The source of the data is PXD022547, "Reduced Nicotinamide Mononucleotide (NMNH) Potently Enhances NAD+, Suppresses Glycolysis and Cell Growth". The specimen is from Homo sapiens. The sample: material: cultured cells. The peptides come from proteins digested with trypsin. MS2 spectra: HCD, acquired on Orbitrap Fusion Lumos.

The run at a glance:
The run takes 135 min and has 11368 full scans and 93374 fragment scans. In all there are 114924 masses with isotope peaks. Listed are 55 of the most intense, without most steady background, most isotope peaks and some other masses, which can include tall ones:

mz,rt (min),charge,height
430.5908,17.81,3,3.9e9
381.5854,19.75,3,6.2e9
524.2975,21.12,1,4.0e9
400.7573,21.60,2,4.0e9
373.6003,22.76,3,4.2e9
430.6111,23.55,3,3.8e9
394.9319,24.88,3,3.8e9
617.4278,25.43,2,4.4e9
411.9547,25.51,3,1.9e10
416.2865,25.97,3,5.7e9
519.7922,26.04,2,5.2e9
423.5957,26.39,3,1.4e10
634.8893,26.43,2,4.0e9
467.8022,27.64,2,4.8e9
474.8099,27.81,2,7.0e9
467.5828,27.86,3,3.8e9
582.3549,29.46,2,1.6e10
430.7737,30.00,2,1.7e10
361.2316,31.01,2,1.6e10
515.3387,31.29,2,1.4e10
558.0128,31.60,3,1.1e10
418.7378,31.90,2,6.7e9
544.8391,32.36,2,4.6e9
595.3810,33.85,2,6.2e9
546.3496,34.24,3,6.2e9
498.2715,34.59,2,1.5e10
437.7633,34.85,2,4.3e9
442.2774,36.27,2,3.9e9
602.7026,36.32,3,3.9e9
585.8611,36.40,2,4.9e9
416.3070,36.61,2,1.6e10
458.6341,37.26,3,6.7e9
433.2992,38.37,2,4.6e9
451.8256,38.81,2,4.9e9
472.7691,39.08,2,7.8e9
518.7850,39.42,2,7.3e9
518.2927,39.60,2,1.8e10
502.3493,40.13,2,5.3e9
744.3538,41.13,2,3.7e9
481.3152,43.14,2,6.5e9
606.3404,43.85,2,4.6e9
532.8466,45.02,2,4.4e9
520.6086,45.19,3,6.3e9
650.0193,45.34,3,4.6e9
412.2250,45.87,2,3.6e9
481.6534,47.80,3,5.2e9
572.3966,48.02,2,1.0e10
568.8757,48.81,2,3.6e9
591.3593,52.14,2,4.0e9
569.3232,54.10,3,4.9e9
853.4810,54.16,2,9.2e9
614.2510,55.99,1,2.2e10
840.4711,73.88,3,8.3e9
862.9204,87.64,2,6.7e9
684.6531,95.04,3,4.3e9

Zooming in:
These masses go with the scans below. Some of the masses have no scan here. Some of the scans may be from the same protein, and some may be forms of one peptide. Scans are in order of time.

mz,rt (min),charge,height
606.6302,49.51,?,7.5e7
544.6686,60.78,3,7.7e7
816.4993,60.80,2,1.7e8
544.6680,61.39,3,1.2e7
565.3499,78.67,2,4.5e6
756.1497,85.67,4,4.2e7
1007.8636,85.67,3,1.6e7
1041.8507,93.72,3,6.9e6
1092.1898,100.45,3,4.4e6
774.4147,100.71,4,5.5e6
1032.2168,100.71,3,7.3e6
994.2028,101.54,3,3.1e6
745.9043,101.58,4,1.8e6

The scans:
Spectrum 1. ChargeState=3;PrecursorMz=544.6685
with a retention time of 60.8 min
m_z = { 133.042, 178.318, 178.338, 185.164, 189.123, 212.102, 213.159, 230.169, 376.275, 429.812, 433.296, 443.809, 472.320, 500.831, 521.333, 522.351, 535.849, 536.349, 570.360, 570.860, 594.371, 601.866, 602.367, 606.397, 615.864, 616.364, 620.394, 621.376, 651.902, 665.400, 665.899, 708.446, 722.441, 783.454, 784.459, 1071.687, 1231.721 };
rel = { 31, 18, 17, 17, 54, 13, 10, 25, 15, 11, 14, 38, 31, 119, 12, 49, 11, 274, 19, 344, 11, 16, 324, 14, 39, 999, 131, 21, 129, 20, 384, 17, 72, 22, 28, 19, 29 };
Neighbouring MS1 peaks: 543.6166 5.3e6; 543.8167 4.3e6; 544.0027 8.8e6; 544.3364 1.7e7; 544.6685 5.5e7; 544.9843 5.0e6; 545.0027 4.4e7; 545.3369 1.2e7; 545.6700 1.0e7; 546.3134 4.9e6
Fragment matches: y2 189.123; b4^2 443.809; b5^2 472.320; b6^2 500.831; b7 1071.687; b7^2 536.349; b8 1231.721; b8^2 616.364; b9^2 665.899; b10^2 722.441; internal-VL-CO 185.164; internal-VL 213.159; imm. C(cam) 133.042; whole tag 230.169
ID: [TMT6plex]-IK[TMT6plex]SVGGAC[Carbamidomethyl]VLVA
Certainty: high
Close rivals: none
Protein: Large ribosomal subunit protein uL15 (RPL27A, P46776)

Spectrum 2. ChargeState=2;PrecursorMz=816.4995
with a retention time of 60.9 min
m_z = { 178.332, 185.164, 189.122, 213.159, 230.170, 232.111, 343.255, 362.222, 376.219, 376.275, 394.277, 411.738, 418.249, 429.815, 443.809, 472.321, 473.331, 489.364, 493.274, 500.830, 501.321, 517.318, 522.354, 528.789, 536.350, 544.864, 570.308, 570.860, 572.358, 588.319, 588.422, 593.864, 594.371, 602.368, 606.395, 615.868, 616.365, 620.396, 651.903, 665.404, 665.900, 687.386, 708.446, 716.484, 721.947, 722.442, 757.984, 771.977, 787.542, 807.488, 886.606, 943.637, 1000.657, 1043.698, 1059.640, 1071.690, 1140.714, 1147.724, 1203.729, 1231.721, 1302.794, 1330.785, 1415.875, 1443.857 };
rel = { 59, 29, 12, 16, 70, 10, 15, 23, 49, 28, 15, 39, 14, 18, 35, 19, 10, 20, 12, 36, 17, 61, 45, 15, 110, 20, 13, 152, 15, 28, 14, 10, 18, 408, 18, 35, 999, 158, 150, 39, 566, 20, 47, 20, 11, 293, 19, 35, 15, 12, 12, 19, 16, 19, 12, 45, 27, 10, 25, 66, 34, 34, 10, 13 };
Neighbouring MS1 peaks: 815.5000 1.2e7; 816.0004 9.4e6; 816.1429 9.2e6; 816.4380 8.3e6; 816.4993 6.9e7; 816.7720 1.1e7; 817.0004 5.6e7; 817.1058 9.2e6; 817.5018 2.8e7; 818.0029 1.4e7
Same neutral mass as scan 1, in a different charge state and at about the same time. Recurring here: that scan's b6^2, b7, b7^2, b8, b8^2, b9^2, b10^2 and y2.
Fragment matches: y2 189.122; b1 343.255; b3 787.542; b4 886.606; b5 943.637; b6 1000.657; b6^2 500.830; b7 1071.690; b7^2 536.350; b8 1231.721; b8^2 616.365; b9 1330.785; b9^2 665.900; b10 1443.857; b10^2 722.442; b11^2 771.977; a7 1043.698; a8 1203.729; a9 1302.794; a10 1415.875; precursor-H2O^2 807.488; internal-VL-CO 185.164; internal-VL 213.159; whole tag 230.170
ID: [TMT6plex]-IK[TMT6plex]SVGGAC[Carbamidomethyl]VLVA
Certainty: high
Close rivals: none
Protein: Large ribosomal subunit protein uL15 (RPL27A, P46776)

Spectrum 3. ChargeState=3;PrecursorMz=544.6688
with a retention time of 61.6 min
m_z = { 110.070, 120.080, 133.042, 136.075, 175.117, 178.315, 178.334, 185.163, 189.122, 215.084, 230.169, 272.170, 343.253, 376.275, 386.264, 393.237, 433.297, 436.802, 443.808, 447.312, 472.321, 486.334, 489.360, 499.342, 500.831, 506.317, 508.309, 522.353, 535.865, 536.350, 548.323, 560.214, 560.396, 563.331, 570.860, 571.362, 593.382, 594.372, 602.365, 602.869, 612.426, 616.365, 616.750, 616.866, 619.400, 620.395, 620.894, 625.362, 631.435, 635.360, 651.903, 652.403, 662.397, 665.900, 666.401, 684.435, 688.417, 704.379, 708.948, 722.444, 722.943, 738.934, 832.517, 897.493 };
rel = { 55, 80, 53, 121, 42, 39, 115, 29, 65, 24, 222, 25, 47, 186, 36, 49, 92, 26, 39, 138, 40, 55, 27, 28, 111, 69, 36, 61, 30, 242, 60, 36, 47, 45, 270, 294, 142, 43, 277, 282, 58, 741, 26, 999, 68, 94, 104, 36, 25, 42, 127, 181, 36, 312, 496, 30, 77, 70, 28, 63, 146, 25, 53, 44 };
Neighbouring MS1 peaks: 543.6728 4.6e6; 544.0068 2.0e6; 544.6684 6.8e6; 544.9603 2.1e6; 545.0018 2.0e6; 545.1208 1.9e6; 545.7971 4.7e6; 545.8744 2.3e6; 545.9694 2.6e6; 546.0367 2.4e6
Same neutral mass as scan 2, at another charge. Shared peaks include scan 2's b1, b6^2, b7^2, b8^2, b9^2, b10^2 and y2.
Fragment matches: y2 189.122; b1 343.253; b4^2 443.808; b5^2 472.321; b6^2 500.831; b7^2 536.350; b8^2 616.365; b9^2 665.900; b10^2 722.444; imm. C(cam) 133.042; whole tag 230.169; b8^2 iso1 616.866; b9^2 iso1 666.401
ID: [TMT6plex]-IK[TMT6plex]SVGGAC[Carbamidomethyl]VLVA
Certainty: high
Close rivals: none
Protein: Large ribosomal subunit protein uL15 (RPL27A, P46776)

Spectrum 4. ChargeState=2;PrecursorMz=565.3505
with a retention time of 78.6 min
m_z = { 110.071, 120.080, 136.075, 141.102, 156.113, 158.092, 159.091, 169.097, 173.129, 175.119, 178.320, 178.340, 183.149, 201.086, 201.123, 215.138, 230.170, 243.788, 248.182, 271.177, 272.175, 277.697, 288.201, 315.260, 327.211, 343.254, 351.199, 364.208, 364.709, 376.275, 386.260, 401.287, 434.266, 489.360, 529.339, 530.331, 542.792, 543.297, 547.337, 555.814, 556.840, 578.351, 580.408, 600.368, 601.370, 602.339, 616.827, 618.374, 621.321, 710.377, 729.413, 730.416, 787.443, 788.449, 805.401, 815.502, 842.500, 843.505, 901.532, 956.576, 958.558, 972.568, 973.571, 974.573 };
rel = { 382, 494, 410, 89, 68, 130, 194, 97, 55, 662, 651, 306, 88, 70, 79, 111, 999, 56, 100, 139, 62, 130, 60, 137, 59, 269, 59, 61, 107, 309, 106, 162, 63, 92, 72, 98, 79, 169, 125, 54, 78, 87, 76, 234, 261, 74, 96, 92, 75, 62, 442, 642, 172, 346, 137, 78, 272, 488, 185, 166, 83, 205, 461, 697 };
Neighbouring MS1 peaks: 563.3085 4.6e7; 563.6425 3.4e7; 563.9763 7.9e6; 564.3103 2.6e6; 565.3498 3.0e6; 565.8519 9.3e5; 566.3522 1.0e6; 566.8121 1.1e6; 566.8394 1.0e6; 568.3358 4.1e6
Fragment matches: y1 175.119; y2 288.201; y3 401.287; y4 530.331; y5 601.370; y6 787.443; b1 343.254; b2 529.339; b3 600.368; b4 729.413; b5 842.500; y1-NH3 158.092; y2-NH3 271.177; a1 315.260; precursor-NH3^2 556.840; imm. W 159.091; whole tag 230.170
ID: [TMT6plex]-LWAELLR
Certainty: high
Close rivals: none
Protein: Fanconi anemia core complex-associated protein 20 (FAAP20, Q6NZ36)

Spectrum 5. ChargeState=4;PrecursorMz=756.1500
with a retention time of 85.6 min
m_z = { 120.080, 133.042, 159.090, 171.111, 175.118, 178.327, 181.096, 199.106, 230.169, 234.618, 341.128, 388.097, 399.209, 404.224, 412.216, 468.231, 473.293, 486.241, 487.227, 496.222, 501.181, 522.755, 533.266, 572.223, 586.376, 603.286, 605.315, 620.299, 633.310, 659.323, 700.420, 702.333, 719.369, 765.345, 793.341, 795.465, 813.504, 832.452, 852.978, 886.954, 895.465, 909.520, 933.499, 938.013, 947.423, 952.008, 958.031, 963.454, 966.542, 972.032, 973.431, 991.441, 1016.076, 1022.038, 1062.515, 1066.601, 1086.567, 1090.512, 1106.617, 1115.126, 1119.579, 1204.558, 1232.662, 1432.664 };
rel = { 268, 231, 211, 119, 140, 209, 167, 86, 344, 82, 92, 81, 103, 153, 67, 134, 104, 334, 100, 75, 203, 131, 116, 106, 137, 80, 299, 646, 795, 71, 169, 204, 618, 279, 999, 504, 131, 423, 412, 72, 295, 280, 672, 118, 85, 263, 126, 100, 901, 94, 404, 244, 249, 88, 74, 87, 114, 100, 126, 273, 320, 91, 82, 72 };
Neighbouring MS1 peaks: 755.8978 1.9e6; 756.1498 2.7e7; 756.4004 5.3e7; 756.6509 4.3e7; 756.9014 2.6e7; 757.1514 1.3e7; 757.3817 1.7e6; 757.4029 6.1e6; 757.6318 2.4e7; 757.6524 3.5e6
Fragment matches: y1 175.118; y3 404.224; y4 533.266; y5 620.299; y6 719.369; y7 832.452; y8 933.499; y9 1119.579; y10 1232.662; y11^2 795.465; y12^2 852.978; y13^2 909.520; y14^2 966.542; y15^2 1016.076; y16^2 1066.601; y17^2 1115.126; b3 399.209; b4 486.241; b5 633.310; b6 793.341; b8 991.441; b8^2 496.222; b9 1090.512; b10 1204.558; b11^2 659.323; b12 1432.664; b13^2 895.465; b14^2 952.008; y14-NH3^2 958.031; y17-NH3^2 1106.617; b4-H2O 468.231; b4-H2O^2 234.618; b8-H2O 973.431; b13-NH3^2 886.954; b16-H2O^2 1086.567; a5 605.315; a6 765.345; a9 1062.515; internal-PT-CO 171.111; internal-PT-H2O 181.096; internal-PT 199.106; internal-PTVN 412.216; internal-DK[TMT6plex] 473.293; internal-LDK[TMT6plex] 586.376; internal-NLDK[TMT6plex] 700.420; imm. F 120.080; imm. C(cam) 133.042; imm. W 159.090; whole tag 230.169
ID: RNQSFC[Carbamidomethyl]PTVNLDK[TMT6plex]LWTLVSEQTR
Certainty: high
Close rivals: none
Protein: Large ribosomal subunit protein uL15 (RPL27A, P46776)

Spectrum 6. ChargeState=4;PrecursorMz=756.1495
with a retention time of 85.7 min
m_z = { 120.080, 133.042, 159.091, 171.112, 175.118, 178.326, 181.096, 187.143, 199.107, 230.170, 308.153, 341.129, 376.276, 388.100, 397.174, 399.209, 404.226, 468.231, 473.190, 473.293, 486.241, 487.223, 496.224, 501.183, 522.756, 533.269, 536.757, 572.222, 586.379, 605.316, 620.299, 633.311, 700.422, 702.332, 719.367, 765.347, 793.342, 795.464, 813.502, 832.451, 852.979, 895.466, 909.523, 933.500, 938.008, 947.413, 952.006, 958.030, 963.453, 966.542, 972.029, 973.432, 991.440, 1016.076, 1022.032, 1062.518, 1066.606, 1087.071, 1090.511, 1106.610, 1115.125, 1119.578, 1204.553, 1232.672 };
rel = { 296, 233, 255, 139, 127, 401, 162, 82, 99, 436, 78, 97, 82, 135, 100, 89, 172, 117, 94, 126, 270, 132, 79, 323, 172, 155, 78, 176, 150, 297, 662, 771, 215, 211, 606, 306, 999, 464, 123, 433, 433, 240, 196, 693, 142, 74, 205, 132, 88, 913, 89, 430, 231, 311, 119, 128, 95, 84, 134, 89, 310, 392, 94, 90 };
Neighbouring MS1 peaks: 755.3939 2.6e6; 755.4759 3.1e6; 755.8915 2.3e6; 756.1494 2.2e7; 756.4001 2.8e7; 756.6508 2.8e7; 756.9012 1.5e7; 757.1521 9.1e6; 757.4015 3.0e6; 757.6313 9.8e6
The same precursor as scan 5 and at about the same time. Recurring here: that scan's y10, y11^2, y12^2, y13^2, y14^2, y15^2, y16^2 and y17^2.
Fragment matches: y1 175.118; y3 404.226; y4 533.269; y5 620.299; y6 719.367; y7 832.451; y8 933.500; y9 1119.578; y10 1232.672; y11^2 795.464; y12^2 852.979; y13^2 909.523; y14^2 966.542; y15^2 1016.076; y16^2 1066.606; y17^2 1115.125; b3 399.209; b4 486.241; b5 633.311; b6 793.342; b6^2 397.174; b8 991.440; b8^2 496.224; b9 1090.511; b10 1204.553; b13^2 895.466; b14^2 952.006; y14-NH3^2 958.030; y17-NH3^2 1106.610; b4-H2O 468.231; b5-H2O^2 308.153; b8-H2O 973.432; b8-H2O^2 487.223; b9-H2O^2 536.757; a5 605.316; a6 765.347; a8 963.453; a9 1062.518; internal-PT-CO 171.112; internal-PT-H2O 181.096; internal-PT 199.107; internal-DK[TMT6plex] 473.293; internal-LDK[TMT6plex] 586.379; internal-NLDK[TMT6plex] 700.422; imm. F 120.080; imm. C(cam) 133.042; imm. W 159.091; whole tag 230.170
ID: RNQSFC[Carbamidomethyl]PTVNLDK[TMT6plex]LWTLVSEQTR
Certainty: high
Close rivals: none
Protein: Large ribosomal subunit protein uL15 (RPL27A, P46776)

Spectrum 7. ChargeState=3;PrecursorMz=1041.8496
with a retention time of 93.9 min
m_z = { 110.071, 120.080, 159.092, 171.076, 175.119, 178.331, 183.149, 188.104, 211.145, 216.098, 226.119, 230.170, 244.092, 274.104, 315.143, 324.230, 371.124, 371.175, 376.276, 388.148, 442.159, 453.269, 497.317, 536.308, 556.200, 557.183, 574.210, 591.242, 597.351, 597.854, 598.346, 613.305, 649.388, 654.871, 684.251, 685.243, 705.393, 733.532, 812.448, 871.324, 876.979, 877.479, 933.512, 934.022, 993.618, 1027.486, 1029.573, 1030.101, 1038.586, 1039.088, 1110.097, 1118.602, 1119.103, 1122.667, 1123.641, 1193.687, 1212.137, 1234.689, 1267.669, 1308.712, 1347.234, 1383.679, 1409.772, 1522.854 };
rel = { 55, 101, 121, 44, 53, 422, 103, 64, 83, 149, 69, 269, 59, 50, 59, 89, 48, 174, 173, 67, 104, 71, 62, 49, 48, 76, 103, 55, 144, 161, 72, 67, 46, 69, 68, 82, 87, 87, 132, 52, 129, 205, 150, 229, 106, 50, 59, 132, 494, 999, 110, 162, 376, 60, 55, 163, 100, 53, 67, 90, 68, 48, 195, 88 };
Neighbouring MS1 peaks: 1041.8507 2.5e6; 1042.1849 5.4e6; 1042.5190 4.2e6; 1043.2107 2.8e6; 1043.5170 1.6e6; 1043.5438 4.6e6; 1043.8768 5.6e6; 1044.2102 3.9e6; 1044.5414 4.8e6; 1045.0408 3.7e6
Fragment matches: y1 376.276; y2 733.532; y4 993.618; y4^2 497.317; y5 1122.667; y6 1193.687; y6^2 597.351; y7 1308.712; y7^2 654.871; y8 1409.772; y8^2 705.393; y9 1522.854; y10^2 812.448; y11^2 876.979; y12^2 933.512; y14^2 1038.586; y15^2 1118.602; b2 216.098; b4 388.148; b6 574.210; y14-H2O^2 1029.573; y15-NH3^2 1110.097; b4-NH3 371.124; b5-NH3 442.159; b6-H2O 556.200; b6-NH3 557.183; b7-H2O 684.251; b7-NH3 685.243; b8-NH3 871.324; a2 188.104; internal-PL-CO 183.149; internal-PL 211.145; internal-DQ 244.092; internal-TGD 274.104; internal-QW 315.143; internal-PLL 324.230; internal-C[Carbamidomethyl]PL 371.175; internal-PLLE 453.269; imm. W 159.092; whole tag 230.170; y6^2 iso1 597.854; y11^2 iso1 877.479; y12^2 iso1 934.022; y14^2 iso1 1039.088; y15^2 iso1 1119.103
ID: NTGDADQWC[Carbamidomethyl]PLLETLTDAEMEK[TMT6plex]K[TMT6plex]
Certainty: high
Close rivals: none
Protein: SWI/SNF-related matrix-associated actin-dependent regulator of chromatin subfamily B member 1 (SMARCB1, Q12824)

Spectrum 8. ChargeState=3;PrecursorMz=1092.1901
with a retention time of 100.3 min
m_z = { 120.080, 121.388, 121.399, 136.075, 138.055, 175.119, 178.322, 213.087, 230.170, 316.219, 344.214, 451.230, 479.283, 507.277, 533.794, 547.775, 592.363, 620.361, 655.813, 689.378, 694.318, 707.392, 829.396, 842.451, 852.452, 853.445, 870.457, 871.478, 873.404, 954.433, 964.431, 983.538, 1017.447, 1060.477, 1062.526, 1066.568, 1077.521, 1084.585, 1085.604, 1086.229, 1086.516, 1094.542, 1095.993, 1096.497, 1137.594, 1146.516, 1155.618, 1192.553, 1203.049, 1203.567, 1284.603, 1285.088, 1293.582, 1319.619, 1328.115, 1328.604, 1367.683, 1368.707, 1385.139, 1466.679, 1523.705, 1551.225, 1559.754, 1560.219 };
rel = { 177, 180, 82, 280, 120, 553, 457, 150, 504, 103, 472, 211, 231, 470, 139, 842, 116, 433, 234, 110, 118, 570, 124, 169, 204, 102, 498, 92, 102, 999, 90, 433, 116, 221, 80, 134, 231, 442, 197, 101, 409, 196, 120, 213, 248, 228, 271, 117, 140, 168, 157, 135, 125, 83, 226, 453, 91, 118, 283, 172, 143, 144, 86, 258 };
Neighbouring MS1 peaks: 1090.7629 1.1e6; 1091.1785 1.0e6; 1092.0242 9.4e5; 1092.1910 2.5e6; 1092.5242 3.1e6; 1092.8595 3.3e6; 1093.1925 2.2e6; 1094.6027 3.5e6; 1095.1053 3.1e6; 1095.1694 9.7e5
Fragment matches: y1 175.119; y3 451.230; y5 694.318; y8 1094.542; y8^2 547.775; y10^2 655.813; y15^2 954.433; y17^2 1060.477; y18^2 1095.993; y19^2 1146.516; y20^2 1203.049; y21^2 1284.603; y22^2 1328.115; b1 344.214; b2 507.277; b3 620.361; b4 707.392; b5 870.457; b6 983.538; b7 1084.585; b8 1155.618; y7-NH3 964.431; y8-NH3 1077.521; y9-NH3 1192.553; y10-NH3 1293.582; b4-H2O 689.378; b5-H2O 852.452; b7-H2O 1066.568; a1 316.219; a2 479.283; a3 592.363; precursor-NH3^3 1086.516; internal-PD 213.087; imm. F 120.080; imm. Y 136.075; whole tag 230.170; y18^2 iso1 1096.497
ID: [TMT6plex]-NYLSYLTAPDYSAFETDIMRNEFER
Certainty: high
Close rivals: none
Protein: Pre-mRNA-splicing factor SPF27 (BCAS2, O75934)

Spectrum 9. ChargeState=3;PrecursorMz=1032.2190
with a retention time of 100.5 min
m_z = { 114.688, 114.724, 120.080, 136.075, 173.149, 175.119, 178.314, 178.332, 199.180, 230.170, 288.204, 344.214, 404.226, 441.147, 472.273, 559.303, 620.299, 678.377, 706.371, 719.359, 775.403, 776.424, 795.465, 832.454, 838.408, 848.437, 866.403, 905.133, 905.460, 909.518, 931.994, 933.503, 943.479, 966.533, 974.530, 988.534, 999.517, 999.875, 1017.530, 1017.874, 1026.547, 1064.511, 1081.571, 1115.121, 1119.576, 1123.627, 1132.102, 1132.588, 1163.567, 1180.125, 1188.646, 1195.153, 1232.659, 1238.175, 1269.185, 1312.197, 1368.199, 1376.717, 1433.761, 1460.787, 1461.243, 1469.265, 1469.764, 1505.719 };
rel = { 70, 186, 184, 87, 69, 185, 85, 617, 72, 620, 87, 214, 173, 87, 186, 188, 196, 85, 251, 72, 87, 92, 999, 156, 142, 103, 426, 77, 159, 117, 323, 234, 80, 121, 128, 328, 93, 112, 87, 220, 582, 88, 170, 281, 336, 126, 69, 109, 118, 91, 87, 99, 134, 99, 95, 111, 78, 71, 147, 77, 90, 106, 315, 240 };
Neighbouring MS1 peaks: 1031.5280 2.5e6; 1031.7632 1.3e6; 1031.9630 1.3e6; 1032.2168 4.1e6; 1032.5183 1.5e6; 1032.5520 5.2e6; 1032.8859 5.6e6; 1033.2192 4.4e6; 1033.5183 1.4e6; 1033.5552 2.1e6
Relative to scan 5, the neutral mass is about 73.06 Da heavier. Recurring here: scan 5's y7, y8, y9, y10, y11^2, y13^2, y14^2 and y17^2. Shifted by that mass: scan 5's b3 to 472.273 (b2 here), b4 to 559.303 (b3 here), b5 to 706.371 (b4 here), b6 to 866.403 (b5 here), b8 to 1064.511 (b7 here).
Fragment matches: y1 175.119; y3 404.226; y5 620.299; y6 719.359; y7 832.454; y8 933.503; y9 1119.576; y10 1232.659; y11^2 795.465; y13^2 909.518; y14^2 966.533; y17^2 1115.121; y18^2 1195.153; y20^2 1312.197; b1 344.214; b2 472.273; b3 559.303; b4 706.371; b5 866.403; b7 1064.511; b8 1163.567; b11 1505.719; b12^2 931.994; b13^2 988.534; b14^2 1081.571; b15^2 1132.102; b16^2 1188.646; b17^2 1238.175; b21^2 1460.787; b16-NH3^2 1180.125; a4 678.377; a5 838.408; precursor-NH3^3 1026.547; imm. F 120.080; whole tag 230.170
ID: [TMT6plex]-NQSFC[Carbamidomethyl]PTVNLDK[TMT6plex]LWTLVSEQTR
Certainty: high
Close rivals: none
Protein: Large ribosomal subunit protein uL15 (RPL27A, P46776)

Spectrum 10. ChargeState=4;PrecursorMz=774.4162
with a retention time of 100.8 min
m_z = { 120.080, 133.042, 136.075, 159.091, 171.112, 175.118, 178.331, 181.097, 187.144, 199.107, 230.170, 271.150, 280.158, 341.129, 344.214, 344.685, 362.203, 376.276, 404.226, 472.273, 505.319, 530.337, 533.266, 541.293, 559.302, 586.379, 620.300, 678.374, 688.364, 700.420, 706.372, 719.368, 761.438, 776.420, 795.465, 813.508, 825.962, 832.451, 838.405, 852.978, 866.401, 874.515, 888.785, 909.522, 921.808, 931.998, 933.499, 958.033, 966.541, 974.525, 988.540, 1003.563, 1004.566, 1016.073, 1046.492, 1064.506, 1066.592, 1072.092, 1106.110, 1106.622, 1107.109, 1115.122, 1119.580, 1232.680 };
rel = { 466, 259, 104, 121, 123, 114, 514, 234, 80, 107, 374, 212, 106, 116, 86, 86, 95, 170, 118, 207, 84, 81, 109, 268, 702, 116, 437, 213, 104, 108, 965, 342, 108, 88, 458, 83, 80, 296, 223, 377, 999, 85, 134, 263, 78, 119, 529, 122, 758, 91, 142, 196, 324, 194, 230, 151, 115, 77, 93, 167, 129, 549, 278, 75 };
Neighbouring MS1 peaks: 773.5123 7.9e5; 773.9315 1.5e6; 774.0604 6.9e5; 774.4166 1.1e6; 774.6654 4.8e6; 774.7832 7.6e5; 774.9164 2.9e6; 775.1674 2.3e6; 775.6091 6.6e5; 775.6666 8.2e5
The same neutral mass as scan 9, at another charge and at about the same time. Recurring here: scan 9's y7, y8, y9, y10, y11^2, y13^2, y14^2 and y17^2.
Fragment matches: y1 175.118; y3 404.226; y4 533.266; y5 620.300; y6 719.368; y7 832.451; y8 933.499; y9 1119.580; y10 1232.680; y11^2 795.465; y12^2 852.978; y13^2 909.522; y14^2 966.541; y15^2 1016.073; y16^2 1066.592; y17^2 1115.122; b1 344.214; b2 472.273; b3 559.302; b4 706.372; b5 866.401; b7 1064.506; b12^2 931.998; b13^2 988.540; y14-NH3^2 958.033; y17-H2O^2 1106.110; y17-NH3^2 1106.622; b3-H2O 541.293; b4-H2O 688.364; b7-H2O 1046.492; a4 678.374; a5 838.405; internal-PT-CO 171.112; internal-PT-H2O 181.097; internal-PT 199.107; internal-LDK[TMT6plex] 586.379; internal-NLDK[TMT6plex] 700.420; imm. F 120.080; imm. C(cam) 133.042; imm. W 159.091; whole tag 230.170
ID: [TMT6plex]-NQSFC[Carbamidomethyl]PTVNLDK[TMT6plex]LWTLVSEQTR
Certainty: high
Close rivals: none
Protein: Large ribosomal subunit protein uL15 (RPL27A, P46776)

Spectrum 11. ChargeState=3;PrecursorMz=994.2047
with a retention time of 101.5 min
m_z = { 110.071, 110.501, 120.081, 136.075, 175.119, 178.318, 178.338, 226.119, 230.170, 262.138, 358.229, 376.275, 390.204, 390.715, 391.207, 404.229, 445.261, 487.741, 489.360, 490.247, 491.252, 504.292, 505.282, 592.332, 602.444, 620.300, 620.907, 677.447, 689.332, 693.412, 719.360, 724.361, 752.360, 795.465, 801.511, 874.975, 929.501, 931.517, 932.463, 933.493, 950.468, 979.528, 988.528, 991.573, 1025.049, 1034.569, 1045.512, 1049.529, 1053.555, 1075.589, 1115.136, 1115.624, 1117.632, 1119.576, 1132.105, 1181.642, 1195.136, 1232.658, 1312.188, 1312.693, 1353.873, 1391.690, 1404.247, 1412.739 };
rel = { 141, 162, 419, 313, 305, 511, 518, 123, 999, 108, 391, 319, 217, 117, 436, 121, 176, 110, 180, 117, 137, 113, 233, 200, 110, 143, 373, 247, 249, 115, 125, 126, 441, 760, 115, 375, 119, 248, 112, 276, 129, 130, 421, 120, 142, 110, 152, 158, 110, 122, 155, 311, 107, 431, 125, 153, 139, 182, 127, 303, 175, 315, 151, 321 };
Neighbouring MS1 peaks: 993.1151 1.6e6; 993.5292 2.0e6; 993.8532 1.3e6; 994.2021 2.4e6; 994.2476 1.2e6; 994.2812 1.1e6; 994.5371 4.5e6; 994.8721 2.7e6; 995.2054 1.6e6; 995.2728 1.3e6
Against scan 6, the neutral mass is about 40.98 Da lighter. Shared peaks include scan 6's y3, y5, y6, y8, y9, y10, y11^2 and y17^2. Shifted by that mass: that scan's b3 to 358.229 (b1 here), b4 to 445.261 (b2 here), b5 to 592.332 (b3 here), b6 to 752.360 (b4 here), b8 to 950.468 (b6 here).
Fragment matches: y1 175.119; y3 404.229; y5 620.300; y6 719.360; y8 933.493; y9 1119.576; y10 1232.658; y11^2 795.465; y17^2 1115.136; y18^2 1195.136; y20^2 1312.188; b1 358.229; b2 445.261; b3 592.332; b4 752.360; b6 950.468; b7 1049.529; b10 1391.690; b11^2 874.975; b12^2 931.517; b6-H2O 932.463; a4 724.361; precursor-NH3^3 988.528; imm. F 120.081; whole tag 230.170; y20^2 iso1 1312.693
ID: [TMT6plex]-QSFC[Carbamidomethyl]PTVNLDK[TMT6plex]LWTLVSEQTR
Certainty: high
Close rivals: none
Protein: Large ribosomal subunit protein uL15 (RPL27A, P46776)

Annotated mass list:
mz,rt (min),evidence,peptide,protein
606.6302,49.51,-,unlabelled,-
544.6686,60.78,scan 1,[TMT6plex]-IK[TMT6plex]SVGGAC[Carbamidomethyl]VLVA,RPL27A
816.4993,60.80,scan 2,[TMT6plex]-IK[TMT6plex]SVGGAC[Carbamidomethyl]VLVA,RPL27A
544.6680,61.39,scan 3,[TMT6plex]-IK[TMT6plex]SVGGAC[Carbamidomethyl]VLVA,RPL27A
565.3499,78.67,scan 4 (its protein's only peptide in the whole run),[TMT6plex]-LWAELLR,FAAP20 (rests on one peptide)
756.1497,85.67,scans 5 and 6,RNQSFC[Carbamidomethyl]PTVNLDK[TMT6plex]LWTLVSEQTR,RPL27A
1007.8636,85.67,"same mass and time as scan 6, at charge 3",RNQSFC[Carbamidomethyl]PTVNLDK[TMT6plex]LWTLVSEQTR,RPL27A
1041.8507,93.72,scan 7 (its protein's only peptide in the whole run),NTGDADQWC[Carbamidomethyl]PLLETLTDAEMEK[TMT6plex]K[TMT6plex],SMARCB1 (rests on one peptide)
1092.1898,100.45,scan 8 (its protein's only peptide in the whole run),[TMT6plex]-NYLSYLTAPDYSAFETDIMRNEFER,BCAS2 (rests on one peptide)
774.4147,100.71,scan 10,[TMT6plex]-NQSFC[Carbamidomethyl]PTVNLDK[TMT6plex]LWTLVSEQTR,RPL27A
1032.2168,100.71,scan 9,[TMT6plex]-NQSFC[Carbamidomethyl]PTVNLDK[TMT6plex]LWTLVSEQTR,RPL27A
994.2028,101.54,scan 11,[TMT6plex]-QSFC[Carbamidomethyl]PTVNLDK[TMT6plex]LWTLVSEQTR,RPL27A
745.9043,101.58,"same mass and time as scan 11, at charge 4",[TMT6plex]-QSFC[Carbamidomethyl]PTVNLDK[TMT6plex]LWTLVSEQTR,RPL27A

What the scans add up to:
- Scans 1, 2, 3, 5, 6, 9, 10 and 11: 4 peptides of Large ribosomal subunit protein uL15 (RPL27A, P46776). These scans cover residues 65-87 and 137-148 of its 148 residues.